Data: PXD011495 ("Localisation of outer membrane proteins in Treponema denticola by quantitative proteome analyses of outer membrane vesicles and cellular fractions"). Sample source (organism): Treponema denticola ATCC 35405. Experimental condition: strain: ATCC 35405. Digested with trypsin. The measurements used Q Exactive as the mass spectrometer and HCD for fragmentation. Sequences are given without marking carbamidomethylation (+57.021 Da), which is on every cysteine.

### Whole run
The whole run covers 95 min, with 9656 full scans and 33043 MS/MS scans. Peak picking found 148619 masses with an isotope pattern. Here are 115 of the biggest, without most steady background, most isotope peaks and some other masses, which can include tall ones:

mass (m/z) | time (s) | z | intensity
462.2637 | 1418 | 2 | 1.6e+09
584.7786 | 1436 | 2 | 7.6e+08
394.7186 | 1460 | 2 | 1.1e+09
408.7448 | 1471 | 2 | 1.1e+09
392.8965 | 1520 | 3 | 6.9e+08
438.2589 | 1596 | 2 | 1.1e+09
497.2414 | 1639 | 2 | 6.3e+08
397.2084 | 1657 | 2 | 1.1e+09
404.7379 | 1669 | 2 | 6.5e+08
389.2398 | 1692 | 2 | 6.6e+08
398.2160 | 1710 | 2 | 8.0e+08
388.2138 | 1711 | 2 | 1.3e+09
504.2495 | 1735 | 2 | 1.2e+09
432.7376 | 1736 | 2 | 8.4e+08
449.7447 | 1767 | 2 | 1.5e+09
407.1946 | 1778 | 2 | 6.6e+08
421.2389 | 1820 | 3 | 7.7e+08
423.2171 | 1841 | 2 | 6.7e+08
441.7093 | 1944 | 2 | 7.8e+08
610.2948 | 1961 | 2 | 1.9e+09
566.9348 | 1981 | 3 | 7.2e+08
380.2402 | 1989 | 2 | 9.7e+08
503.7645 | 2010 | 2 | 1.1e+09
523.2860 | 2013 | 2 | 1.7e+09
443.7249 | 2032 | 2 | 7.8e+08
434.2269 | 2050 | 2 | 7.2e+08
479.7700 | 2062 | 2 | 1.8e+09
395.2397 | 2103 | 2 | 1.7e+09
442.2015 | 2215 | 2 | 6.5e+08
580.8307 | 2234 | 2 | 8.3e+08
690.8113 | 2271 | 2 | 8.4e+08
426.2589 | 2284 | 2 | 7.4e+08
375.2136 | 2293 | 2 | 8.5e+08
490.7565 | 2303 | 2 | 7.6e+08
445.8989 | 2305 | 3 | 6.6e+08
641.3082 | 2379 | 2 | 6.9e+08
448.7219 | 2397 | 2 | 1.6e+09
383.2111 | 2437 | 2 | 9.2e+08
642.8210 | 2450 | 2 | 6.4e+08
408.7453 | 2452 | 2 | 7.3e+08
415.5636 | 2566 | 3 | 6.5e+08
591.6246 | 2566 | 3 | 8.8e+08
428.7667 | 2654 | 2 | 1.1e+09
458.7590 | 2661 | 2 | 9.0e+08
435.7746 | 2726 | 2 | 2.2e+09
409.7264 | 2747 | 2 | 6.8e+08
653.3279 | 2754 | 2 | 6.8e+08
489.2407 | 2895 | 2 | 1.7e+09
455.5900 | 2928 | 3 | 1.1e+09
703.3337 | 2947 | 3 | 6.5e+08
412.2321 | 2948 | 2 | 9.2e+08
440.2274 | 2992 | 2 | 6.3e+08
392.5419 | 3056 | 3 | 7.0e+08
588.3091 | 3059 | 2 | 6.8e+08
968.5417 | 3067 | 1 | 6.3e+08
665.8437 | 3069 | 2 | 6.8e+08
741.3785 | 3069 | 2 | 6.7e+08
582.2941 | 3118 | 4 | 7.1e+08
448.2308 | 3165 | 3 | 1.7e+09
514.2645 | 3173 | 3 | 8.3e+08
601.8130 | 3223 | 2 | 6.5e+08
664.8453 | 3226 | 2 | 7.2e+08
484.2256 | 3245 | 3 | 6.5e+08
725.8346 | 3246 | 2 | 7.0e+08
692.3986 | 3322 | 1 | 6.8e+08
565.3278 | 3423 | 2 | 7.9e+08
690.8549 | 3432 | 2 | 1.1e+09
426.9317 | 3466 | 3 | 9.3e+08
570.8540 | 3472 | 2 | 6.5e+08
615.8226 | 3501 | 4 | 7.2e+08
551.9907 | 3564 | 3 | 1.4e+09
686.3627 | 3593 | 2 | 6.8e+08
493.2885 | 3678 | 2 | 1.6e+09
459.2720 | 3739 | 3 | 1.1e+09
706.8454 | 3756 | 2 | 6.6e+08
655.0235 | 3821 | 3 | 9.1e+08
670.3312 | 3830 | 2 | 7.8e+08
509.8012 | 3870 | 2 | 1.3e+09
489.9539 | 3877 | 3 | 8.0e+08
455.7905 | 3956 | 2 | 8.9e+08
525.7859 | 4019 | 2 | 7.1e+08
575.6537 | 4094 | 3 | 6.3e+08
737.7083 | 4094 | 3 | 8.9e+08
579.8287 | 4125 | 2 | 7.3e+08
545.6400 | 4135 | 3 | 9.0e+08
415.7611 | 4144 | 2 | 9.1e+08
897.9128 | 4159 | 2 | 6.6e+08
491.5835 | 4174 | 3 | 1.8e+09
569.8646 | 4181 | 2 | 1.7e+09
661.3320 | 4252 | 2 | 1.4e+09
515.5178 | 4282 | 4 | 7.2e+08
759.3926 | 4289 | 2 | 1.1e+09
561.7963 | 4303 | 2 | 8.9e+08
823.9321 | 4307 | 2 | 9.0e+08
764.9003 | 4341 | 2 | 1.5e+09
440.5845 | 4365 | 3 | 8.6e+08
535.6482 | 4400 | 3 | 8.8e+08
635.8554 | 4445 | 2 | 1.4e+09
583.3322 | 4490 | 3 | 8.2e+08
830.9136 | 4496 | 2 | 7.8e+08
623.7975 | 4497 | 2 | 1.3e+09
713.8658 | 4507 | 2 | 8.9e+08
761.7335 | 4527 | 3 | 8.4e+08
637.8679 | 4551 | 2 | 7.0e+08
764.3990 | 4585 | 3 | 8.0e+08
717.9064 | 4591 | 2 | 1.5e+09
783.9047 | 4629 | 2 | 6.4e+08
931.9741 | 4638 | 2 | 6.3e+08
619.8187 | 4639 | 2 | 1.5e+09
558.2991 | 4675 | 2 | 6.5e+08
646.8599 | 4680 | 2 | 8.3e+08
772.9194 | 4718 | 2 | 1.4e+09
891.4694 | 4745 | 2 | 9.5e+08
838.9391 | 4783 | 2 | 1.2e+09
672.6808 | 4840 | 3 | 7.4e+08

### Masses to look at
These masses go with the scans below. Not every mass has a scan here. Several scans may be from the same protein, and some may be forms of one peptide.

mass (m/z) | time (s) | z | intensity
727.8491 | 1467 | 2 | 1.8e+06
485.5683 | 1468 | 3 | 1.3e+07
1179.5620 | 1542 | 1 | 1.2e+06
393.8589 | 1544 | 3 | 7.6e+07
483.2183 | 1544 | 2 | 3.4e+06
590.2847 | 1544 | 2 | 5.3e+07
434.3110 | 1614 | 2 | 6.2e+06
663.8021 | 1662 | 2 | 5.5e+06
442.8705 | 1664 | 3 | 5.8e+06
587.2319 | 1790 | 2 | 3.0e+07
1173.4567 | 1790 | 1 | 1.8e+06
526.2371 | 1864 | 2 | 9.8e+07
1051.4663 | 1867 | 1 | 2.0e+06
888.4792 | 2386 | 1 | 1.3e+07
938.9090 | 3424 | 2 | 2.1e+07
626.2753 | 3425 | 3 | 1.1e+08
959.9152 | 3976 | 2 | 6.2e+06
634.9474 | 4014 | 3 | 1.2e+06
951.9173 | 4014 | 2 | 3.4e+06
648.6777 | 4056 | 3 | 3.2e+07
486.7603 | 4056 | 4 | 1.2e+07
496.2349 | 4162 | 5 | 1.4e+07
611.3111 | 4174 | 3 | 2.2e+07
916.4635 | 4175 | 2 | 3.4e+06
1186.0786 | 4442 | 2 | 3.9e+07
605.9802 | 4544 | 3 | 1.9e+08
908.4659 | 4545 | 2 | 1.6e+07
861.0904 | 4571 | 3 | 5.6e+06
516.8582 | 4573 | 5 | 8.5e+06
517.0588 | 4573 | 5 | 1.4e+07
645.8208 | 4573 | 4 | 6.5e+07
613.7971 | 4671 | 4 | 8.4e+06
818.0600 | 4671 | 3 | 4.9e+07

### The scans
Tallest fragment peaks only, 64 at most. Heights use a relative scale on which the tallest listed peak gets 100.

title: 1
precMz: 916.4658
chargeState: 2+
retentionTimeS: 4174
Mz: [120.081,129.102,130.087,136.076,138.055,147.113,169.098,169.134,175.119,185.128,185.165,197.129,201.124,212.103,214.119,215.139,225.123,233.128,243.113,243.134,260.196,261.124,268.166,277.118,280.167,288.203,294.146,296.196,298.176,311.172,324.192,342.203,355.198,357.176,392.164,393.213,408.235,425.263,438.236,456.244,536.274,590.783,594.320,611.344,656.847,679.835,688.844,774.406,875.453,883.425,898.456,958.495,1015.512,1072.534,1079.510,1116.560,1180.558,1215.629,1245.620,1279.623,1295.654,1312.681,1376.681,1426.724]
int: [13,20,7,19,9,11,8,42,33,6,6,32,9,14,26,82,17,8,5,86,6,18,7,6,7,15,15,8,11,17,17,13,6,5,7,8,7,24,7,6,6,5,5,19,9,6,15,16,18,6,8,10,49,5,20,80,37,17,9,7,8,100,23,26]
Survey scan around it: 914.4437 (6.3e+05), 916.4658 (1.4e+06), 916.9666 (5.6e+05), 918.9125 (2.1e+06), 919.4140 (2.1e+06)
Candidate sequences:
1. ELVNPVTGM[Oxidation]TYWHIR (confident, 99%)
What each peak is: 136.076 = Y immonium; 169.134 = PV-CO internal; 175.119 = y1; 197.129 = PV internal; 201.124 = VT internal; 212.103 = NP internal; 214.119 = VN internal; 215.139 = a2; 225.123 = b2-H2O; 243.134 = b2; 280.167 = PVT-H2O internal; 288.203 = y2; 298.176 = PVT internal; 311.172 = VNP internal; 324.192 = b3-H2O; 342.203 = b3; 355.198 = PVTG internal; 408.235 = y3-NH3; 425.263 = y3; 438.236 = b4-H2O; 456.244 = b4; 536.274 = b5-NH3; 590.783 = y9(2+); 594.320 = y4-NH3; 611.344 = y4; 656.847 = y11-CH4SO(2+); 679.835 = y11-H2O(2+); 688.844 = y11(2+); 774.406 = y5; 875.453 = y6; 958.495 = y7-CH4SO; 1015.512 = y8-CH4SO; 1079.510 = y8; 1116.560 = y9-CH4SO; 1180.558 = y9; 1215.629 = y10-CH4SO; 1279.623 = y10; 1312.681 = y11-CH4SO; 1376.681 = y11; 1426.724 = y12-CH4SO

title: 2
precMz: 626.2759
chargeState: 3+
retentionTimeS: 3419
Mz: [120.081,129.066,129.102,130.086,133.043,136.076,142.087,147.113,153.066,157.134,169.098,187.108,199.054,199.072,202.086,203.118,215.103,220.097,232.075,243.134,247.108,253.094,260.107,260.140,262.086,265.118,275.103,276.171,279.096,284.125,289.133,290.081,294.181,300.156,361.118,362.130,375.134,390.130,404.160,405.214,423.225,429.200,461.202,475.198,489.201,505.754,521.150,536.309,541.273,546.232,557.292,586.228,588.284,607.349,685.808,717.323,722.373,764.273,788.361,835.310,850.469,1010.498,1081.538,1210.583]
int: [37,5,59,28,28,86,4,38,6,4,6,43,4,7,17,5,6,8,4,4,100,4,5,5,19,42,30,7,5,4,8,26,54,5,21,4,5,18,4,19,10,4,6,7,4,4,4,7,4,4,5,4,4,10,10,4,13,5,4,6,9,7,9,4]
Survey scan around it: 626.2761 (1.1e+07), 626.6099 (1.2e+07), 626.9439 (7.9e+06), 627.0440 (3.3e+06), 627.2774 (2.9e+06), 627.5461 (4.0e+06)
Candidate sequences:
1. EYDVCEACKDAIEFK (confident, 99%)
What each peak is: 120.081 = F immonium; 129.102 = y1-H2O; 130.086 = y1-NH3; 133.043 = C(cam) immonium; 136.076 = Y immonium; 147.113 = y1; 187.108 = DV-CO internal; 215.103 = DV internal; 232.075 = AC internal; 243.134 = IE internal; 260.107 = VC internal; 262.086 = CE-CO internal; 265.118 = a2; 275.103 = b2-H2O; 276.171 = y2-H2O; 279.096 = YD internal; 289.133 = CK internal; 290.081 = CE internal; 294.181 = y2; 300.156 = DAI internal; 361.118 = CEA internal; 375.134 = DVC internal; 390.130 = b3-H2O; 404.160 = CKD internal; 405.214 = y3-H2O; 423.225 = y3; 429.200 = DAIE internal; 475.198 = ACKD internal; 489.201 = b4-H2O; 505.754 = y8(2+); 521.150 = CEAC internal; 536.309 = y4; 541.273 = y9(2+); 607.349 = y5; 685.808 = y11(2+); 722.373 = y6; 850.469 = y7; 1010.498 = y8; 1081.538 = y9; 1210.583 = y10

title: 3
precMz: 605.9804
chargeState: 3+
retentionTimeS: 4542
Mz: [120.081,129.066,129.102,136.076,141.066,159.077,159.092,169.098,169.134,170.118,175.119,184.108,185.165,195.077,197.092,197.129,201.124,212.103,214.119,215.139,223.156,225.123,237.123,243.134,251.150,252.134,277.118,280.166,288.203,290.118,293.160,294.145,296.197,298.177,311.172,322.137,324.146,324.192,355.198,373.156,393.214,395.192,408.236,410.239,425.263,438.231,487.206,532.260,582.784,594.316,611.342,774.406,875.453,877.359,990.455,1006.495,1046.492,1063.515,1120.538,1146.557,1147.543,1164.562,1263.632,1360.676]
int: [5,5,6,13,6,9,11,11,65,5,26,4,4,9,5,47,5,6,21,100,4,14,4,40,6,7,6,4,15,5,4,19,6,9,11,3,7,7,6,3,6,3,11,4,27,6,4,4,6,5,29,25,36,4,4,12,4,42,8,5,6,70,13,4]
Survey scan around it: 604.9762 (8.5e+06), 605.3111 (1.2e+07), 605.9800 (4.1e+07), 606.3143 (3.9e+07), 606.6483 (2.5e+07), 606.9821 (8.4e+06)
Relative to scan 1, this peptide measures about 16.00 Da lighter. Recurring here: that scan's b2, y1, y2, y3, y4, y5 and y6. Shifted by that mass, divided by the ion's charge: that scan's y8 to 1063.515, y9 to 1164.562, y9(2+) to 582.784, y10 to 1263.632, y11 to 1360.676.
Candidate sequences:
1. ELVNPVTGMTYWHIR (confident, 99%)
What each peak is: 136.076 = Y immonium; 141.066 = TG-H2O internal; 159.077 = TG internal; 159.092 = W immonium; 169.134 = PV-CO internal; 175.119 = y1; 184.108 = NP-CO internal; 197.129 = PV internal; 201.124 = VT internal; 212.103 = NP internal; 214.119 = VN internal; 215.139 = a2; 223.156 = HI-CO internal; 225.123 = b2-H2O; 243.134 = b2; 251.150 = HI internal; 280.166 = PVT-H2O internal; 288.203 = y2; 290.118 = TGM internal; 298.177 = PVT internal; 311.172 = VNP internal; 324.146 = WH internal; 324.192 = b3-H2O; 355.198 = PVTG internal; 408.236 = y3-NH3; 410.239 = VNPV internal; 425.263 = y3; 438.231 = y6(2+); 487.206 = YWH internal; 532.260 = y8(2+); 582.784 = y9(2+); 594.316 = y4-NH3; 611.342 = y4; 774.406 = y5; 875.453 = y6; 1006.495 = y7; 1046.492 = y8-NH3; 1063.515 = y8; 1146.557 = y9-H2O; 1147.543 = y9-NH3; 1164.562 = y9; 1263.632 = y10; 1360.676 = y11

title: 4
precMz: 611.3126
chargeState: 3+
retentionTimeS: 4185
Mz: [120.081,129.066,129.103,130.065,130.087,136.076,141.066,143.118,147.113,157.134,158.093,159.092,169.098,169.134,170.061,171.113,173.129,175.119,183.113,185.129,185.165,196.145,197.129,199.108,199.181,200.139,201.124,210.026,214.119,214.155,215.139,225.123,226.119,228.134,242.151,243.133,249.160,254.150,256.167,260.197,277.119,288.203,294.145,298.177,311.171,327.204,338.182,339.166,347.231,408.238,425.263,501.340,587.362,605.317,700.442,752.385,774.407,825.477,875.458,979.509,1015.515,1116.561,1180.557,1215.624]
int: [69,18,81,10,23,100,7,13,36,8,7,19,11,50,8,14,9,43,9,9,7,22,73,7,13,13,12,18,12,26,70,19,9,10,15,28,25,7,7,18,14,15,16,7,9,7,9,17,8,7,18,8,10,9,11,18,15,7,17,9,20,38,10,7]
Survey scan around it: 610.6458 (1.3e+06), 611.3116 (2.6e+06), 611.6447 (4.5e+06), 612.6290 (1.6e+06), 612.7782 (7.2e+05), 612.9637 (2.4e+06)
The same neutral mass as scan 1, at another charge and at about the same time. Recurring here: that scan's b2, y1, y2, y3, y5, y6 and y9.
Candidate sequences:
1. ELVNPVTGM[Oxidation]TYWHIR (confident, 99%)
What each peak is: 136.076 = Y immonium; 158.093 = y1-NH3; 159.092 = W immonium; 175.119 = y1; 215.139 = a2; 225.123 = b2-H2O; 243.133 = b2; 288.203 = y2; 298.177 = PVT internal; 311.171 = VNP internal; 327.204 = LVN internal; 408.238 = y3-NH3; 425.263 = y3; 774.407 = y5; 875.458 = y6; 1015.515 = y8-CH4SO; 1116.561 = y9-CH4SO; 1180.557 = y9; 1215.624 = y10-CH4SO

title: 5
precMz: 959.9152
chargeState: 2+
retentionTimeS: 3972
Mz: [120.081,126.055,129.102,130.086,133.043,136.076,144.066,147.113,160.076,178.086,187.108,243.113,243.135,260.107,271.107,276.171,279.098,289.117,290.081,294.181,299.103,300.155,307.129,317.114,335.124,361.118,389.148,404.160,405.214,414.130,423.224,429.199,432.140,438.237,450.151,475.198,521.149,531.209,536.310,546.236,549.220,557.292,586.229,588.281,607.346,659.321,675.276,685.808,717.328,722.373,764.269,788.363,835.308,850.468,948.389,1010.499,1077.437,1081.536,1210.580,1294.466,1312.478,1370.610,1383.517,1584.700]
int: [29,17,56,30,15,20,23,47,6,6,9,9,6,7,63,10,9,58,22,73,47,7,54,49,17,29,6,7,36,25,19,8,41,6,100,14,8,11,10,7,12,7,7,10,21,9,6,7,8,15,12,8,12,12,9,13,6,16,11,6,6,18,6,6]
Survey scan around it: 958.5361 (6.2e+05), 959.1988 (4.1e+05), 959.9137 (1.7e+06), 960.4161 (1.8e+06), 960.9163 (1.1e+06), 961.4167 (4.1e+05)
Compared with scan 2, the neutral mass is about 42.01 Da heavier. The peaks in common include scan 2's y4, y5, y6, y7, y8, y9, y10 and y11(2+).
Candidate sequences:
1. [Acetyl]-EYDVCEACKDAIEFK (possible, 60%)
What each peak is: 120.081 = F immonium; 129.102 = y1-H2O; 130.086 = y1-NH3; 133.043 = C(cam) immonium; 136.076 = Y immonium; 144.066 = a1; 147.113 = y1; 243.135 = IE internal; 260.107 = VC internal; 276.171 = y2-H2O; 279.098 = YD internal; 290.081 = CE internal; 294.181 = y2; 300.155 = DAI internal; 307.129 = a2; 317.114 = b2-H2O; 335.124 = b2; 361.118 = CEA internal; 389.148 = VCE internal; 404.160 = CKD internal; 405.214 = y3-H2O; 423.224 = y3; 429.199 = DAIE internal; 432.140 = b3-H2O; 450.151 = b3; 475.198 = ACKD internal; 521.149 = CEAC internal; 531.209 = b4-H2O; 536.310 = y4; 549.220 = b4; 607.346 = y5; 685.808 = y11(2+); 722.373 = y6; 850.468 = y7; 1010.499 = y8; 1081.536 = y9; 1210.580 = y10; 1294.466 = b10-H2O; 1312.478 = b10; 1370.610 = y11; 1383.517 = b11; 1584.700 = y13

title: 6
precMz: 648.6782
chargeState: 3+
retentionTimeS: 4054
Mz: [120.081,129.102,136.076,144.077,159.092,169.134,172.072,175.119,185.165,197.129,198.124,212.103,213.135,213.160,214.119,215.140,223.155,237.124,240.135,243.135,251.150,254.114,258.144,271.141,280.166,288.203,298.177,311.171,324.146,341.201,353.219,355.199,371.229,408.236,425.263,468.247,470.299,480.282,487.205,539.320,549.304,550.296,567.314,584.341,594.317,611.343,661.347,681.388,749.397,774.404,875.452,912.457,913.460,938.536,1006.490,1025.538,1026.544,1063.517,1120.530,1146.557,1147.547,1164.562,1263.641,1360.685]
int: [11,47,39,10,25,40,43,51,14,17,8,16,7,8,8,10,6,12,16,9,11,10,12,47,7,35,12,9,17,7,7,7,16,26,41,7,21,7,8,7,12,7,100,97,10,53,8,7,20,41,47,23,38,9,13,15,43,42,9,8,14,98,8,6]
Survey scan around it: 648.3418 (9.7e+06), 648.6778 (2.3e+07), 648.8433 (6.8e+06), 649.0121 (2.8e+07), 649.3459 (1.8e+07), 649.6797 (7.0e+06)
Relative to scan 3, the neutral mass is about 128.09 Da heavier. Recurring here: that scan's y4, y5, y6, y7, y8, y9, y10 and y11. Shifted by that mass: scan 3's b2 to 371.229 (b3 here).
Candidate sequences:
1. KELVNPVTGMTYWHIR (confident, 99%)
What each peak is: 136.076 = Y immonium; 159.092 = W immonium; 169.134 = PV-CO internal; 175.119 = y1; 185.165 = LV-CO internal; 197.129 = PV internal; 212.103 = NP internal; 213.135 = y3(2+); 213.160 = LV internal; 214.119 = VN internal; 215.140 = EL-CO internal; 223.155 = HI-CO internal; 240.135 = b2-H2O; 243.135 = EL internal; 251.150 = HI internal; 258.144 = b2; 280.166 = PVT-H2O internal; 288.203 = y2; 298.177 = PVT internal; 311.171 = VNP internal; 324.146 = WH internal; 341.201 = b6(2+); 353.219 = b3-H2O; 355.199 = PVTG internal; 371.229 = b3; 408.236 = y3-NH3; 425.263 = y3; 470.299 = b4; 567.314 = b5-NH3; 584.341 = b5; 594.317 = y4-NH3; 611.343 = y4; 681.388 = b6; 774.404 = y5; 875.452 = y6; 938.536 = b9; 1006.490 = y7; 1063.517 = y8; 1146.557 = y9-H2O; 1147.547 = y9-NH3; 1164.562 = y9; 1263.641 = y10; 1360.685 = y11

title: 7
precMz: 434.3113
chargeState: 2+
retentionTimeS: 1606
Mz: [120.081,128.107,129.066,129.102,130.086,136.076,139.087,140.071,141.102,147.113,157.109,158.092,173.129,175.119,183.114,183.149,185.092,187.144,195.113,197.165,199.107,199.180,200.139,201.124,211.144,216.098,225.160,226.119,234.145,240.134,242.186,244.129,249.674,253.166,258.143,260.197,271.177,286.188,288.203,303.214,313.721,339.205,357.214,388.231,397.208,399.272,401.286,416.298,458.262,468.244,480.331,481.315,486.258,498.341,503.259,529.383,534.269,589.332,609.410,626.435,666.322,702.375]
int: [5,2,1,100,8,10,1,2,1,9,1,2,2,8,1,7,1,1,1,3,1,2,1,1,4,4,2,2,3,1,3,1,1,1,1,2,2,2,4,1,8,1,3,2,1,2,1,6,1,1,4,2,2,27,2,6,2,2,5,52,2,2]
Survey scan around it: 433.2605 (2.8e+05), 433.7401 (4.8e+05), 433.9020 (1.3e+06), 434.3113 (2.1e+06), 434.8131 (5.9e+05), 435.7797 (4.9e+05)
Candidate sequences:
1. LKPIIRK (likely, 70%)
2. KLKPIIR (unlikely, 10%)
The fragments do not clearly separate these candidates.
What each peak is, taking the likeliest candidate: 129.102 = y1-H2O; 130.086 = y1-NH3; 147.113 = y1; 225.160 = b2-NH3; 242.186 = b2; 286.188 = y2-NH3; 303.214 = y2; 313.721 = y5(2+); 399.272 = y3-NH3; 416.298 = y3; 480.331 = PIIR internal; 529.383 = y4; 609.410 = y5-NH3; 626.435 = y5

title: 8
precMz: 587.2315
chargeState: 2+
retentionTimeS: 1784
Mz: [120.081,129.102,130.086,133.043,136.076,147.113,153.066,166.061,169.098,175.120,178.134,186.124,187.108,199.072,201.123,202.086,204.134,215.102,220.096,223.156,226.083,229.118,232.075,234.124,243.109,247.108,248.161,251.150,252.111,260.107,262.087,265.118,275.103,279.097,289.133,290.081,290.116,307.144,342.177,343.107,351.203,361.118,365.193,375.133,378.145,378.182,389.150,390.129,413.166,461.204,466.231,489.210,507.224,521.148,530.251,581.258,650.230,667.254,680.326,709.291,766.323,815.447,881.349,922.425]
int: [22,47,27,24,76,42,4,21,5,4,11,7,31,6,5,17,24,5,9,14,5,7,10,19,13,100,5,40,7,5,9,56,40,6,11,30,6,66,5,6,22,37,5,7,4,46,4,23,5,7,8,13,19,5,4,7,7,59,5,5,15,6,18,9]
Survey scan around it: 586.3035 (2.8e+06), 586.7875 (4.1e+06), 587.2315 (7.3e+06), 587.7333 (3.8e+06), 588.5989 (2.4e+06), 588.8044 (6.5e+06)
Against scan 2, this peptide measures about 703.36 Da lighter. Recurring here: that scan's y1. Moved by the same mass: that scan's y8 to 307.144 (y2 here), y9 to 378.182 (y3 here), y10 to 507.224 (y4 here).
Candidate sequences:
1. EYDVCEACK (confident, 99%)
What each peak is: 129.102 = y1-H2O; 130.086 = y1-NH3; 133.043 = C(cam) immonium; 136.076 = Y immonium; 147.113 = y1; 187.108 = DV-CO internal; 215.102 = DV internal; 232.075 = AC internal; 260.107 = VC internal; 262.087 = CE-CO internal; 265.118 = a2; 275.103 = b2-H2O; 279.097 = YD internal; 289.133 = y2-H2O; 290.081 = CE internal; 290.116 = y2-NH3; 307.144 = y2; 343.107 = CEA-H2O internal; 361.118 = CEA internal; 375.133 = DVC internal; 378.182 = y3; 389.150 = VCE internal; 390.129 = b3-H2O; 489.210 = y4-H2O; 507.224 = y4; 521.148 = CEAC internal; 650.230 = y5-NH3; 667.254 = y5; 766.323 = y6; 881.349 = y7
Probable second peptide in the scan: LHNQVDDFGK (2+), giving 204.134 = y2; 251.150 = b2; 351.203 = y3; 365.193 = b3; 466.231 = y4; 581.258 = y5; 680.326 = y6; 922.425 = y8

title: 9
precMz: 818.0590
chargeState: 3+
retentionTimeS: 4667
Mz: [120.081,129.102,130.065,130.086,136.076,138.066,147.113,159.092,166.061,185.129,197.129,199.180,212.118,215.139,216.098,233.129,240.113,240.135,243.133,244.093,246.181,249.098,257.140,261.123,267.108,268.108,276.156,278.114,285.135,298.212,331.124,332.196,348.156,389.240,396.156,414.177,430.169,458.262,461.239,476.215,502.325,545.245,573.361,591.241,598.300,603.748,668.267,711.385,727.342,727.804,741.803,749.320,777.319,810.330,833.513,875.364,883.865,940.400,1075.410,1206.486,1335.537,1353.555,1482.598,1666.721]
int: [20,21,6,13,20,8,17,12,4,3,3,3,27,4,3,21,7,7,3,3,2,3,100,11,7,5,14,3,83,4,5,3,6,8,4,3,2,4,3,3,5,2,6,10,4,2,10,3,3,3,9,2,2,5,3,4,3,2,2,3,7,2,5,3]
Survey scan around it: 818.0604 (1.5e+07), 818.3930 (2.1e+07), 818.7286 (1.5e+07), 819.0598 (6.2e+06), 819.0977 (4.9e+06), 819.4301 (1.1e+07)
Candidate sequences:
1. HFPYSQDWYEHEFIALIEK (confident, 99%)
What each peak is: 120.081 = F immonium; 129.102 = y1-H2O; 130.086 = y1-NH3; 136.076 = Y immonium; 147.113 = y1; 159.092 = W immonium; 185.129 = IA internal; 215.139 = IE-CO internal; 216.098 = SQ internal; 233.129 = PY-CO internal; 243.133 = IE internal; 244.093 = QD internal; 249.098 = EH-H2O internal; 257.140 = a2; 261.123 = PY internal; 267.108 = EH internal; 276.156 = y2; 285.135 = b2; 298.212 = IAL internal; 331.124 = SQD internal; 332.196 = FIA internal; 348.156 = PYS internal; 389.240 = y3; 414.177 = HEF internal; 430.169 = QDW internal; 461.239 = EFIA internal; 476.215 = PYSQ internal; 502.325 = y4; 573.361 = y5; 591.241 = PYSQD internal; 603.748 = b9-H2O(2+); 777.319 = PYSQDW internal; 810.330 = b12(2+); 833.513 = y7; 875.364 = b7; 883.865 = b13(2+); 940.400 = b14(2+); 1335.537 = b10-H2O; 1353.555 = b10

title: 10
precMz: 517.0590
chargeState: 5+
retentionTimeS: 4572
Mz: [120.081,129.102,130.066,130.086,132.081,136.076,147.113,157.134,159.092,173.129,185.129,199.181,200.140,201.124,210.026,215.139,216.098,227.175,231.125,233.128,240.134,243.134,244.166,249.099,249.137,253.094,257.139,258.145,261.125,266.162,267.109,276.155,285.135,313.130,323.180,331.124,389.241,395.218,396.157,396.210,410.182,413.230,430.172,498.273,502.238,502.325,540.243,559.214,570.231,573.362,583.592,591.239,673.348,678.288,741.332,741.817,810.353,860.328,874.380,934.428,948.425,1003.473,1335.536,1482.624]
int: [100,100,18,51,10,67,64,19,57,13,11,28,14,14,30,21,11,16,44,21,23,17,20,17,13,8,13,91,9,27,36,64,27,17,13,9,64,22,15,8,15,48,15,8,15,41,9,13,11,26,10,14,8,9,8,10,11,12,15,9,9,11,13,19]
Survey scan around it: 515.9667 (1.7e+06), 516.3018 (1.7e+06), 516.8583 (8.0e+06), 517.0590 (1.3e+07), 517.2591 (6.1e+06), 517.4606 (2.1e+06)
Candidate sequences:
1. KHFPYSQDWYEHEFIALIEK at M+1 (confident, 99%)
What each peak is: 120.081 = F immonium; 129.102 = y1-H2O; 130.086 = y1-NH3; 136.076 = Y immonium; 147.113 = y1; 157.134 = IA-CO internal; 159.092 = W immonium; 185.129 = IA internal; 199.181 = LI-CO internal; 215.139 = IE-CO internal; 216.098 = SQ internal; 227.175 = LI internal; 233.128 = PY-CO internal; 243.134 = IE internal; 249.099 = EH-H2O internal; 249.137 = b2-NH3; 257.139 = HF-CO internal; 258.145 = y2-H2O; 261.125 = PY internal; 266.162 = b2; 267.109 = EH internal; 276.155 = y2; 285.135 = HF internal; 331.124 = SQD internal; 389.241 = y3; 395.218 = b3-H2O; 413.230 = b3; 430.172 = QDW internal; 502.238 = b8(2+); 502.325 = y4; 540.243 = b12(3+); 559.214 = YEHE internal; 573.362 = y5; 591.239 = PYSQD internal; 673.348 = b5; 741.332 = b11(2+); 874.380 = b13(2+); 1003.473 = b8

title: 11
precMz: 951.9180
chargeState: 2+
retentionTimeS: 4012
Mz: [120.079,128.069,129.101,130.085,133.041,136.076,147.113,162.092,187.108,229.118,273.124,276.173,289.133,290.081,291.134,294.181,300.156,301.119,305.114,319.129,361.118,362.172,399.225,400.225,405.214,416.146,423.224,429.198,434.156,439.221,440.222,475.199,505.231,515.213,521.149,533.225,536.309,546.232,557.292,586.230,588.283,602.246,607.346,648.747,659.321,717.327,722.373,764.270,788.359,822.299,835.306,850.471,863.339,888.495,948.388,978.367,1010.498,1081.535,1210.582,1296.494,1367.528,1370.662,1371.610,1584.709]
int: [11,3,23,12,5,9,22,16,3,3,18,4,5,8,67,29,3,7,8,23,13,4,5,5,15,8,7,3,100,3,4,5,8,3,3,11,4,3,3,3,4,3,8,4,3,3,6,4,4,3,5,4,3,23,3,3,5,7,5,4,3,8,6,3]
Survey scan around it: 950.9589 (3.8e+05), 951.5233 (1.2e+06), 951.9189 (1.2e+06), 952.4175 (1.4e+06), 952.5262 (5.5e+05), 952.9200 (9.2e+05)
Compared with scan 2, this peptide measures about 26.02 Da heavier. The peaks in common include scan 2's y3, y4, y5, y6, y7, y8, y9 and y10.
Candidate sequences:
1. [Delta:H(2)C(2)]-EYDVCEACKDAIEFK (probable, 85%)
What each peak is: 120.079 = F immonium; 128.069 = a1; 130.085 = y1-NH3; 136.076 = Y immonium; 147.113 = y1; 276.173 = y2-H2O; 289.133 = CK internal; 290.081 = CE internal; 291.134 = a2; 294.181 = y2; 300.156 = DAI internal; 301.119 = b2-H2O; 319.129 = b2; 361.118 = CEA internal; 405.214 = y3-H2O; 416.146 = b3-H2O; 423.224 = y3; 429.198 = DAIE internal; 434.156 = b3; 475.199 = ACKD internal; 505.231 = a4; 515.213 = b4-H2O; 521.149 = CEAC internal; 533.225 = b4; 536.309 = y4; 607.346 = y5; 648.747 = b10(2+); 722.373 = y6; 822.299 = b6; 850.471 = y7; 1010.498 = y8; 1081.535 = y9; 1210.582 = y10; 1296.494 = b10; 1367.528 = b11; 1584.709 = y13

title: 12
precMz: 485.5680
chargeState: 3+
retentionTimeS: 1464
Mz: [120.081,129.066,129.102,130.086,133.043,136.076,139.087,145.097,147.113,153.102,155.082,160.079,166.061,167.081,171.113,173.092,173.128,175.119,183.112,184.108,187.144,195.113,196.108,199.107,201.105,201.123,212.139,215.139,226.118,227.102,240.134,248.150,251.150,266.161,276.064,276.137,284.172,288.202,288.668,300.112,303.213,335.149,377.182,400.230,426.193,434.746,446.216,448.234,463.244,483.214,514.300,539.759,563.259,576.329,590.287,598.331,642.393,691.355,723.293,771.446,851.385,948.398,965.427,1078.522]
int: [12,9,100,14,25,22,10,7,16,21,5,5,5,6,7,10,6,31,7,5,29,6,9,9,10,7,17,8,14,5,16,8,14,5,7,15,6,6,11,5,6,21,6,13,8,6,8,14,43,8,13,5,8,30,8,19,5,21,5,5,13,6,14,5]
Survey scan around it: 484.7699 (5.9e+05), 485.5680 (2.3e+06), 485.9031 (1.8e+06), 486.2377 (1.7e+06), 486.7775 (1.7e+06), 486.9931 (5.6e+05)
Candidate sequences:
1. M[Oxidation]KTLNCDICRK (confident, 99%)
What each peak is: 129.102 = y1-H2O; 130.086 = y1-NH3; 133.043 = C(cam) immonium; 147.113 = y1; 212.139 = b2-CH4SO; 276.137 = b2; 288.668 = y4(2+); 303.213 = y2; 377.182 = b3; 426.193 = y6(2+); 446.216 = y3-NH3; 463.244 = y3; 483.214 = y7(2+); 539.759 = y8(2+); 576.329 = y4; 590.287 = y9(2+); 691.355 = y5; 851.385 = y6; 948.398 = y7-NH3; 965.427 = y7

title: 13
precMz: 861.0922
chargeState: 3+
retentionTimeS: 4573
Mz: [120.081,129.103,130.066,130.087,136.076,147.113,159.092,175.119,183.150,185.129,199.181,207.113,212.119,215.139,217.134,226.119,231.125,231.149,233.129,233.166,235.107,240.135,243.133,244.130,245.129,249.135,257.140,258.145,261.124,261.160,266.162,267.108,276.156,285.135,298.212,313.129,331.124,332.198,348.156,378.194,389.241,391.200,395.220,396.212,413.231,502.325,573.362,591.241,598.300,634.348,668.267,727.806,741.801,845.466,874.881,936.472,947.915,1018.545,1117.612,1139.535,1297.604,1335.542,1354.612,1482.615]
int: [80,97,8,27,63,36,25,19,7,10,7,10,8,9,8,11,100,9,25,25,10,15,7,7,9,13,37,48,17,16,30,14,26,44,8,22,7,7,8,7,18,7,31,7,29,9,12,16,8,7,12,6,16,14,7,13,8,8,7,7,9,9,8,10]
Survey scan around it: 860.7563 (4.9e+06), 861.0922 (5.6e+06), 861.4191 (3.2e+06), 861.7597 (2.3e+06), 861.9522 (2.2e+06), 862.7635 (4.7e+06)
Candidate sequences:
1. KHFPYSQDWYEHEFIALIEK at M+1 (probable, 90%)
What each peak is: 120.081 = F immonium; 129.103 = y1-H2O; 130.087 = y1-NH3; 136.076 = Y immonium; 147.113 = y1; 159.092 = W immonium; 249.135 = b2-NH3; 258.145 = y2-H2O; 266.162 = b2; 276.156 = y2; 298.212 = IAL internal; 331.124 = SQD internal; 332.198 = FIA internal; 348.156 = PYS internal; 389.241 = y3; 395.220 = b3-H2O; 413.231 = b3; 502.325 = y4; 573.362 = y5; 591.241 = PYSQD internal; 947.915 = b14(2+)

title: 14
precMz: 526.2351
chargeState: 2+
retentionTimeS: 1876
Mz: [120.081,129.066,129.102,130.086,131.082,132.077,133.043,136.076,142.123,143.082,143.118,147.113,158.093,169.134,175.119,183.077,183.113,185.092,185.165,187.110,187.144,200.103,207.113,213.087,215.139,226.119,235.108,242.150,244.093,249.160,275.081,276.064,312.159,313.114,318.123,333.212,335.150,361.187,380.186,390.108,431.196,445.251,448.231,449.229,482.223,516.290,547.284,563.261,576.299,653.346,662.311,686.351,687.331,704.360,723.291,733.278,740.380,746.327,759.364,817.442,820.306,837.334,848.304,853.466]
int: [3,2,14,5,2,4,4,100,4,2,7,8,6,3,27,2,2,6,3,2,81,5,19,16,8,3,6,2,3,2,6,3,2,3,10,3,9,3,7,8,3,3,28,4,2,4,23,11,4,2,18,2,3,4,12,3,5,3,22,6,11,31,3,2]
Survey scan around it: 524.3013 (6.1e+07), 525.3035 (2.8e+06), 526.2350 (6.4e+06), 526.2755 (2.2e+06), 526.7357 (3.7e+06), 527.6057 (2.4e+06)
Candidate sequences:
1. TLNCDICR (confident, 99%)
What each peak is: 133.043 = C(cam) immonium; 158.093 = y1-NH3; 175.119 = y1; 187.144 = a2; 215.139 = b2; 312.159 = b3-NH3; 318.123 = y2-NH3; 335.150 = y2; 390.108 = NCD internal; 448.231 = y3; 563.261 = y4; 723.291 = y5; 820.306 = y6-NH3; 837.334 = y6

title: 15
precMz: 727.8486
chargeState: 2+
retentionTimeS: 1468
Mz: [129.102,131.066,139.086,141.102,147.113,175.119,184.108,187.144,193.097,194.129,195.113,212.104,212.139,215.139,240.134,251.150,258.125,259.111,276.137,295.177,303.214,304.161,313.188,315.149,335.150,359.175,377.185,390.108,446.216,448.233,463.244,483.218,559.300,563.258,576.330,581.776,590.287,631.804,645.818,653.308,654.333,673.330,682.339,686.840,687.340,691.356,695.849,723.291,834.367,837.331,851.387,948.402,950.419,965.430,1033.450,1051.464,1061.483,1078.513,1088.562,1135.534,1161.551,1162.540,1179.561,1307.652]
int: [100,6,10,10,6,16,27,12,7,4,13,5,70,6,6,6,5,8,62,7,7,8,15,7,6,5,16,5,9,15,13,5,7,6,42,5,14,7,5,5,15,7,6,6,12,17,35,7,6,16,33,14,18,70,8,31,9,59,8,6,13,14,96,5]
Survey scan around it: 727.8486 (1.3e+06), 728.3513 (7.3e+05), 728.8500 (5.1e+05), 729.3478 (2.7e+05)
The same neutral mass as scan 12, at another charge and at about the same time. Recurring here: that scan's y2, y3, y4, y5, y6, y7, y7(2+) and y9(2+).
Candidate sequences:
1. M[Oxidation]KTLNCDICRK (confident, 99%)
What each peak is: 129.102 = y1-H2O; 147.113 = y1; 187.144 = TL-CO internal; 212.139 = b2-CH4SO; 215.139 = TL internal; 258.125 = b2-H2O; 259.111 = b2-NH3; 276.137 = b2; 303.214 = y2; 313.188 = b3-CH4SO; 359.175 = b3-H2O; 377.185 = b3; 390.108 = NCD internal; 446.216 = y3-NH3; 463.244 = y3; 483.218 = y7(2+); 559.300 = y4-NH3; 576.330 = y4; 581.776 = y9-NH3(2+); 590.287 = y9(2+); 645.818 = y10-NH3(2+); 654.333 = y10(2+); 691.356 = y5; 695.849 = prec-CH4SO(2+); 834.367 = y6-NH3; 851.387 = y6; 948.402 = y7-NH3; 965.430 = y7; 1061.483 = y8-NH3; 1078.513 = y8; 1161.551 = y9-H2O; 1162.540 = y9-NH3; 1179.561 = y9; 1307.652 = y10

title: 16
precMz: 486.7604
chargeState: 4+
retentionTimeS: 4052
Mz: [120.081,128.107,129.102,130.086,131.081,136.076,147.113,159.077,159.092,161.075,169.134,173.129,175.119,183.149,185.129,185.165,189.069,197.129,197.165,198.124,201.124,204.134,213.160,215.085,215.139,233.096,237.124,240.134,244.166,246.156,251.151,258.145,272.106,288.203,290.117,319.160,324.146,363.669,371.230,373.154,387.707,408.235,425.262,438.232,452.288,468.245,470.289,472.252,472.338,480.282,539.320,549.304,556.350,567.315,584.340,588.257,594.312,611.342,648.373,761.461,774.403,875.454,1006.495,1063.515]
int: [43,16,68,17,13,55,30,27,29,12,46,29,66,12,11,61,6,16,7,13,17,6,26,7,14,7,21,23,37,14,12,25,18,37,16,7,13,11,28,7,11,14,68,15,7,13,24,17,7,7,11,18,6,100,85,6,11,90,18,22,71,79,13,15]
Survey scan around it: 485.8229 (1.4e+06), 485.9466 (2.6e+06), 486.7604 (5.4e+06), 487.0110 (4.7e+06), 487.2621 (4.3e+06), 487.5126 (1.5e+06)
The same neutral mass as scan 6, in a different charge state and at about the same time. The peaks in common include scan 6's y1, y2, y3, y4, y5, y6, y7 and y8.
Candidate sequences:
1. KELVNPVTGMTYWHIR (confident, 99%)
What each peak is: 131.081 = TG-CO internal; 136.076 = Y immonium; 159.077 = TG internal; 159.092 = W immonium; 161.075 = GM-CO internal; 169.134 = PV-CO internal; 173.129 = VT-CO internal; 175.119 = y1; 185.165 = LV-CO internal; 189.069 = GM internal; 197.129 = PV internal; 201.124 = VT internal; 213.160 = LV internal; 215.085 = MT-H2O internal; 233.096 = MT internal; 240.134 = b2-H2O; 251.151 = HI internal; 258.145 = b2; 272.106 = TGM-H2O internal; 288.203 = y2; 290.117 = TGM internal; 324.146 = WH internal; 371.230 = b3; 387.707 = y5(2+); 408.235 = y3-NH3; 425.262 = y3; 438.232 = y6(2+); 452.288 = b4-H2O; 567.315 = b5-NH3; 584.340 = b5; 588.257 = TYWH internal; 594.312 = y4-NH3; 611.342 = y4; 774.403 = y5; 875.454 = y6; 1006.495 = y7; 1063.515 = y8

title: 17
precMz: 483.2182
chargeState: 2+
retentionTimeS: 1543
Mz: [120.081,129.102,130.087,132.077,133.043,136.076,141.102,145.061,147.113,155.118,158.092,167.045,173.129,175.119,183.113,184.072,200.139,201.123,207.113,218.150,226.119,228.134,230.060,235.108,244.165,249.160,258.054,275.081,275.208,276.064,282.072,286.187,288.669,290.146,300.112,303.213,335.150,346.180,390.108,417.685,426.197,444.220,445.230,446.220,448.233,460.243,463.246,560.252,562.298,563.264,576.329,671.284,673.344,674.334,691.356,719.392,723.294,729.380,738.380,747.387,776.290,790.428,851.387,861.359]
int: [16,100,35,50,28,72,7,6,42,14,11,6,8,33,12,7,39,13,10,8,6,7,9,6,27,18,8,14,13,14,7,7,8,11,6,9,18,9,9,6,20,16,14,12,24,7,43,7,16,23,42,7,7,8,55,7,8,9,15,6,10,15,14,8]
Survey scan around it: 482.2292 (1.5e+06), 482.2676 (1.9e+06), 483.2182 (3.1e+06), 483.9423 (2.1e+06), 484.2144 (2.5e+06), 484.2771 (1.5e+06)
Relative to scan 12, this peptide measures about 489.26 Da lighter. The peaks in common include scan 12's y1, y2, y3, y4, y4(2+), y5, y6 and y6(2+).
Candidate sequences:
1. NCDICRK (confident, 99%)
What each peak is: 129.102 = y1-H2O; 130.087 = y1-NH3; 133.043 = C(cam) immonium; 147.113 = y1; 258.054 = b2-NH3; 275.081 = b2; 286.187 = y2-NH3; 288.669 = y4(2+); 303.213 = y2; 346.180 = y5(2+); 390.108 = b3; 417.685 = y6-NH3(2+); 426.197 = y6(2+); 446.220 = y3-NH3; 463.246 = y3; 576.329 = y4; 673.344 = y5-H2O; 674.334 = y5-NH3; 691.356 = y5; 851.387 = y6

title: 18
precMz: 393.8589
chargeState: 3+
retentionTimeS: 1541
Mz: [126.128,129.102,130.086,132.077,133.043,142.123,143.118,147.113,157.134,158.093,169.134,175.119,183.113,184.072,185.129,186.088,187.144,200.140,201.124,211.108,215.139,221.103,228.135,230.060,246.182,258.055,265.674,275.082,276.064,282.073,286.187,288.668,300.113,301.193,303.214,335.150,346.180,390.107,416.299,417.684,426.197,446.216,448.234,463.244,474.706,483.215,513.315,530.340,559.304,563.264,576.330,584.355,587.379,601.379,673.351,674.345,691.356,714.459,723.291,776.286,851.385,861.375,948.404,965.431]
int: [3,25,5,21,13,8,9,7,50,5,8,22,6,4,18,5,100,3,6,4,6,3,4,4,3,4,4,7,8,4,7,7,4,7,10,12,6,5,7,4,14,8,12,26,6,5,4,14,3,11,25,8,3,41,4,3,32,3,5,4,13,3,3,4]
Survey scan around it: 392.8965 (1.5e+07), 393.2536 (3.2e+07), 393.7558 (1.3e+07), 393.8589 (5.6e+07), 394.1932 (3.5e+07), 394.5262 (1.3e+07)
Relative to scan 14, the neutral mass is about 128.10 Da heavier. The peaks in common include that scan's b2. Shifted by that mass: that scan's y1 to 303.214 (y2 here), y2 to 463.244 (y3 here), y3 to 576.330 (y4 here), y4 to 691.356 (y5 here), y5 to 851.385 (y6 here).
Candidate sequences:
1. TLNCDICRK (confident, 99%)
What each peak is: 129.102 = y1-H2O; 130.086 = y1-NH3; 133.043 = C(cam) immonium; 147.113 = y1; 187.144 = a2; 200.140 = LN-CO internal; 215.139 = b2; 228.135 = LN internal; 275.082 = NC internal; 276.064 = CD internal; 286.187 = y2-NH3; 288.668 = y4(2+); 303.214 = y2; 346.180 = y5(2+); 390.107 = NCD internal; 417.684 = y6-NH3(2+); 426.197 = y6(2+); 446.216 = y3-NH3; 463.244 = y3; 474.706 = y7-NH3(2+); 483.215 = y7(2+); 559.304 = y4-NH3; 576.330 = y4; 673.351 = y5-H2O; 691.356 = y5; 851.385 = y6; 948.404 = y7-NH3; 965.431 = y7

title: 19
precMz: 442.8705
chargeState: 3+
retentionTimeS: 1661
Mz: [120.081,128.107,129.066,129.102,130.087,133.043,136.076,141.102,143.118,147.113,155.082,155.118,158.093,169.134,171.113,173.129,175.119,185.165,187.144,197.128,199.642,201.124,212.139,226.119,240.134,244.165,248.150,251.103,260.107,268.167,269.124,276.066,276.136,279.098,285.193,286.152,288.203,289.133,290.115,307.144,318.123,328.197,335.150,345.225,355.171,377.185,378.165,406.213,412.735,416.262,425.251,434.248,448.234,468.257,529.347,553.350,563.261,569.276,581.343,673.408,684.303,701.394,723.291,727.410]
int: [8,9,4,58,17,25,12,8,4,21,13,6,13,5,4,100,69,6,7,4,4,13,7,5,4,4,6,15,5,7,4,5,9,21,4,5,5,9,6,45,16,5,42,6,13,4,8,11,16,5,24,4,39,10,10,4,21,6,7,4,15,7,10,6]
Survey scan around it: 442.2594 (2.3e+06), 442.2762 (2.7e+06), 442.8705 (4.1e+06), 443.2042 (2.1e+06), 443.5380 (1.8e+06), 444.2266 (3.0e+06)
Compared with scan 12, this peptide measures about 128.09 Da lighter. Shared peaks include scan 12's b2 and b3. Moved by the same mass: that scan's y2 to 175.119 (y1 here), y3 to 335.150 (y2 here), y4 to 448.234 (y3 here), y5 to 563.261 (y4 here), y6 to 723.291 (y5 here).
Candidate sequences:
1. M[Oxidation]KTLNCDICR (confident, 98%)
What each peak is: 133.043 = C(cam) immonium; 158.093 = y1-NH3; 175.119 = y1; 212.139 = b2-CH4SO; 276.136 = b2; 318.123 = y2-NH3; 335.150 = y2; 377.185 = b3; 448.234 = y3; 563.261 = y4; 723.291 = y5

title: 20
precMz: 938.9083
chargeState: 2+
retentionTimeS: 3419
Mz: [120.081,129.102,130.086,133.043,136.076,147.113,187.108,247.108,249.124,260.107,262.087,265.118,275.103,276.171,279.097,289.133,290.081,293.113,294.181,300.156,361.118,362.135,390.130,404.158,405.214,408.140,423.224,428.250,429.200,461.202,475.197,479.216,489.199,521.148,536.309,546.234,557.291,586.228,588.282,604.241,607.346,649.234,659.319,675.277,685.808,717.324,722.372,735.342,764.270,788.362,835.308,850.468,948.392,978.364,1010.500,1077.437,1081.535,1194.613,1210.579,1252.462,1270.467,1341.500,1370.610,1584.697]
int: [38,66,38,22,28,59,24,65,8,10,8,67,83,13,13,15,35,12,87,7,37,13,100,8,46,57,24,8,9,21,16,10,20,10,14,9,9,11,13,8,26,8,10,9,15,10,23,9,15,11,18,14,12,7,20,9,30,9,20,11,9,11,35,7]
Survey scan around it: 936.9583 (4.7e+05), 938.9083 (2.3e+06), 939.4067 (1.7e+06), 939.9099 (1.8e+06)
The same neutral mass as scan 2, at another charge and at about the same time. Shared peaks include scan 2's y4, y5, y6, y7, y8, y9, y10 and y11(2+).
Candidate sequences:
1. EYDVCEACKDAIEFK (confident, 99%)
What each peak is: 120.081 = F immonium; 129.102 = y1-H2O; 130.086 = y1-NH3; 133.043 = C(cam) immonium; 136.076 = Y immonium; 147.113 = y1; 260.107 = VC internal; 262.087 = CE-CO internal; 265.118 = a2; 275.103 = b2-H2O; 276.171 = y2-H2O; 279.097 = YD internal; 289.133 = CK internal; 290.081 = CE internal; 293.113 = b2; 294.181 = y2; 300.156 = DAI internal; 361.118 = CEA internal; 390.130 = b3-H2O; 404.158 = CKD internal; 405.214 = y3-H2O; 408.140 = b3; 423.224 = y3; 428.250 = KDAI internal; 429.200 = DAIE internal; 475.197 = ACKD internal; 489.199 = b4-H2O; 521.148 = CEAC internal; 536.309 = y4; 607.346 = y5; 649.234 = b5-H2O; 685.808 = y11(2+); 722.372 = y6; 735.342 = y12(2+); 850.468 = y7; 1010.500 = y8; 1081.535 = y9; 1210.579 = y10; 1252.462 = b10-H2O; 1270.467 = b10; 1341.500 = b11; 1370.610 = y11; 1584.697 = y13

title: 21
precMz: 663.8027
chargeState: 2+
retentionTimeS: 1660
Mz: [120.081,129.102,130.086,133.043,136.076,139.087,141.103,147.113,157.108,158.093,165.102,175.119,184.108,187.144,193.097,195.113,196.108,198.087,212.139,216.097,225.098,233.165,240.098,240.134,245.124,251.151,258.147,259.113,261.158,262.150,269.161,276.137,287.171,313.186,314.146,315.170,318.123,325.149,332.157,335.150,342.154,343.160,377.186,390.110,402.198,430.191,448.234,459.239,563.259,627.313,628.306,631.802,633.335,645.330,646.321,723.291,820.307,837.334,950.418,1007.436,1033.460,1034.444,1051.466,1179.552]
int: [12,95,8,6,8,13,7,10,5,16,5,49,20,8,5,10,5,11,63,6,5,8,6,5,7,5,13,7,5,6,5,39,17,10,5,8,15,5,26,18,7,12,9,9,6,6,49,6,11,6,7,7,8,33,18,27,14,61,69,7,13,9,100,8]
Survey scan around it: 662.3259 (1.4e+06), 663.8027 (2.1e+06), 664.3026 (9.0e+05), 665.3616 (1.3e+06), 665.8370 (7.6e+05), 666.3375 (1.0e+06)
Same neutral mass as scan 19, in a different charge state and at about the same time. The peaks in common include scan 19's b2, b3, y1, y2, y3, y4 and y5.
Candidate sequences:
1. M[Oxidation]KTLNCDICR (confident, 99%)
What each peak is: 133.043 = C(cam) immonium; 157.108 = y1-H2O; 158.093 = y1-NH3; 175.119 = y1; 212.139 = b2-CH4SO; 259.113 = b2-NH3; 276.137 = b2; 313.186 = b3-CH4SO; 318.123 = y2-NH3; 335.150 = y2; 377.186 = b3; 390.110 = NCD internal; 448.234 = y3; 563.259 = y4; 631.802 = prec-CH4SO(2+); 723.291 = y5; 820.307 = y6-NH3; 837.334 = y6; 950.418 = y7; 1033.460 = y8-H2O; 1034.444 = y8-NH3; 1051.466 = y8; 1179.552 = y9

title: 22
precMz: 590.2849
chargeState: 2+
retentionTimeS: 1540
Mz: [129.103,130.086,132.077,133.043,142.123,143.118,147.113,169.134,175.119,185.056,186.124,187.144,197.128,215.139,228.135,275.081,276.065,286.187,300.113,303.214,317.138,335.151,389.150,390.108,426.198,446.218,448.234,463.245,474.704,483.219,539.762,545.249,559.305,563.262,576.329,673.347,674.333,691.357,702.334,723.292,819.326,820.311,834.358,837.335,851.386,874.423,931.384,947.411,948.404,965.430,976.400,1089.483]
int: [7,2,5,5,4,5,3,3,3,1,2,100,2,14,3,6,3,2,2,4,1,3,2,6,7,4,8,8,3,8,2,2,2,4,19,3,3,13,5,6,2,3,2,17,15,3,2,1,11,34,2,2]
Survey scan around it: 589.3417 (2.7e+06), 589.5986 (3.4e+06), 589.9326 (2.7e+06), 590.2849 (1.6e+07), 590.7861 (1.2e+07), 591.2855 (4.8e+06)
The same neutral mass as scan 18, in a different charge state and at about the same time. Shared peaks include scan 18's y2, y3, y4, y5, y6, y6(2+), y7 and y7(2+).
Candidate sequences:
1. TLNCDICRK (confident, 99%)
What each peak is: 129.103 = y1-H2O; 130.086 = y1-NH3; 133.043 = C(cam) immonium; 147.113 = y1; 187.144 = a2; 197.128 = b2-H2O; 215.139 = b2; 228.135 = LN internal; 275.081 = NC internal; 276.065 = CD internal; 286.187 = y2-NH3; 303.214 = y2; 317.138 = CR internal; 389.150 = CDI internal; 390.108 = NCD internal; 426.198 = y6(2+); 446.218 = y3-NH3; 463.245 = y3; 474.704 = y7-NH3(2+); 483.219 = y7(2+); 539.762 = y8(2+); 545.249 = DICR internal; 559.305 = y4-NH3; 576.329 = y4; 673.347 = y5-H2O; 674.333 = y5-NH3; 691.357 = y5; 834.358 = y6-NH3; 851.386 = y6; 947.411 = y7-H2O; 948.404 = y7-NH3; 965.430 = y7

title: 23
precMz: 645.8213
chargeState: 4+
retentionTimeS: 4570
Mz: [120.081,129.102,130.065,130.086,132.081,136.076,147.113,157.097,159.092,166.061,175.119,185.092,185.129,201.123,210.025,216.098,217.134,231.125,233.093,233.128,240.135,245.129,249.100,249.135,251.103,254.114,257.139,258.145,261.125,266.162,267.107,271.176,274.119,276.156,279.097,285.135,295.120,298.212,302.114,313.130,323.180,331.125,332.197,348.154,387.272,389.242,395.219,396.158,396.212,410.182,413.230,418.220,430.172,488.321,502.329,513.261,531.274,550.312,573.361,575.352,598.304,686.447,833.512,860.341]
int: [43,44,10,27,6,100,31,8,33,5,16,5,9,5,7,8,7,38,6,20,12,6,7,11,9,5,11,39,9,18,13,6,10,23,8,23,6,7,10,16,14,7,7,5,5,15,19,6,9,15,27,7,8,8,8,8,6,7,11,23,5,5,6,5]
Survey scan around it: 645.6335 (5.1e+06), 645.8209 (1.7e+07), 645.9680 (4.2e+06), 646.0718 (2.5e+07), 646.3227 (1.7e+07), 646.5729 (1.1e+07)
Compared with scan 9, the neutral mass is about 128.10 Da heavier. The peaks in common include that scan's y1, y2, y3, y4, y5 and y7. Shifted by that mass: scan 9's b2 to 413.230 (b3 here).
Candidate sequences:
1. KHFPYSQDWYEHEFIALIEK (confident, 99%)
What each peak is: 120.081 = F immonium; 129.102 = y1-H2O; 130.086 = y1-NH3; 136.076 = Y immonium; 147.113 = y1; 159.092 = W immonium; 185.129 = IA internal; 216.098 = SQ internal; 217.134 = FP-CO internal; 233.093 = YS-H2O internal; 233.128 = PY-CO internal; 245.129 = FP internal; 249.100 = EH-H2O internal; 249.135 = b2-NH3; 251.103 = YS internal; 257.139 = HF-CO internal; 258.145 = y2-H2O; 261.125 = PY internal; 266.162 = b2; 267.107 = EH internal; 274.119 = DW-CO internal; 276.156 = y2; 285.135 = HF internal; 298.212 = IAL internal; 302.114 = DW internal; 331.125 = SQD internal; 332.197 = FIA internal; 348.154 = PYS internal; 389.242 = y3; 395.219 = b3-H2O; 413.230 = b3; 430.172 = QDW internal; 502.329 = y4; 550.312 = y9(2+); 573.361 = y5; 686.447 = y6; 833.512 = y7

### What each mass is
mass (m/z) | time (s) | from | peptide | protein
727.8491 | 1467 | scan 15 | M[Oxidation]KTLNCDICRK | Uncharacterized protein (Q73MM5)
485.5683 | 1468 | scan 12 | M[Oxidation]KTLNCDICRK | Uncharacterized protein (Q73MM5)
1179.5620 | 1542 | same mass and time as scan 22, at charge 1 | TLNCDICRK | Uncharacterized protein (Q73MM5)
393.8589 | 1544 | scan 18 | TLNCDICRK | Uncharacterized protein (Q73MM5)
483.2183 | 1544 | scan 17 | NCDICRK | Uncharacterized protein (Q73MM5)
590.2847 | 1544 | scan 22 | TLNCDICRK | Uncharacterized protein (Q73MM5)
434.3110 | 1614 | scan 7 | LKPIIRK (uncertain) | -
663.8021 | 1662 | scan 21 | M[Oxidation]KTLNCDICR | Uncharacterized protein (Q73MM5)
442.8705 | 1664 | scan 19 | M[Oxidation]KTLNCDICR | Uncharacterized protein (Q73MM5)
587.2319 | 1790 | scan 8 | EYDVCEACK | Uncharacterized protein (Q73MM5)
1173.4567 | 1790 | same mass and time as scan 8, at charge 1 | EYDVCEACK | Uncharacterized protein (Q73MM5)
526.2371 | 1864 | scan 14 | TLNCDICR | Uncharacterized protein (Q73MM5)
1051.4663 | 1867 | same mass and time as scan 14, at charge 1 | TLNCDICR | Uncharacterized protein (Q73MM5)
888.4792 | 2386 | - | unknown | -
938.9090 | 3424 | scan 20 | EYDVCEACKDAIEFK | Uncharacterized protein (Q73MM5)
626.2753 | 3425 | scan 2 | EYDVCEACKDAIEFK | Uncharacterized protein (Q73MM5)
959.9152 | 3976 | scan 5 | [Acetyl]-EYDVCEACKDAIEFK (uncertain) | Uncharacterized protein (Q73MM5), if the peptide is right
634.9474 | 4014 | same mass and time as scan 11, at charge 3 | [Delta:H(2)C(2)]-EYDVCEACKDAIEFK | Uncharacterized protein (Q73MM5)
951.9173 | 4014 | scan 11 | [Delta:H(2)C(2)]-EYDVCEACKDAIEFK | Uncharacterized protein (Q73MM5)
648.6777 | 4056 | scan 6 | KELVNPVTGMTYWHIR | Uncharacterized protein (Q73MM5)
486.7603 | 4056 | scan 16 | KELVNPVTGMTYWHIR | Uncharacterized protein (Q73MM5)
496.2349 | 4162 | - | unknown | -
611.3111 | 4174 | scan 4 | ELVNPVTGM[Oxidation]TYWHIR | Uncharacterized protein (Q73MM5)
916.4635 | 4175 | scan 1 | ELVNPVTGM[Oxidation]TYWHIR | Uncharacterized protein (Q73MM5)
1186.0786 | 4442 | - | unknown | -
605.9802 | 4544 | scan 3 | ELVNPVTGMTYWHIR | Uncharacterized protein (Q73MM5)
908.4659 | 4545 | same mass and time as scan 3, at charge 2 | ELVNPVTGMTYWHIR | Uncharacterized protein (Q73MM5)
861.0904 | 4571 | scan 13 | KHFPYSQDWYEHEFIALIEK at M+1 | Uncharacterized protein (Q73MM5)
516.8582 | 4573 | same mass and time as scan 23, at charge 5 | KHFPYSQDWYEHEFIALIEK | Uncharacterized protein (Q73MM5)
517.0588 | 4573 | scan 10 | KHFPYSQDWYEHEFIALIEK at M+1 | Uncharacterized protein (Q73MM5)
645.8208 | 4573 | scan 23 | KHFPYSQDWYEHEFIALIEK | Uncharacterized protein (Q73MM5)
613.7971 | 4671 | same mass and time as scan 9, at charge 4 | HFPYSQDWYEHEFIALIEK | Uncharacterized protein (Q73MM5)
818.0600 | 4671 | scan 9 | HFPYSQDWYEHEFIALIEK | Uncharacterized protein (Q73MM5)

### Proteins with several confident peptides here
- Scans 1, 2, 3, 4, 6, 8, 9, 10, 11, 12, 13, 14, 15, 16, 17, 18, 19, 20, 21, 22 and 23: 11 peptides of Uncharacterized protein (TDE_1483, Q73MM5). These scans cover residues 1-41 and 48-67 of its 74 residues. Scan 5 may belong here too.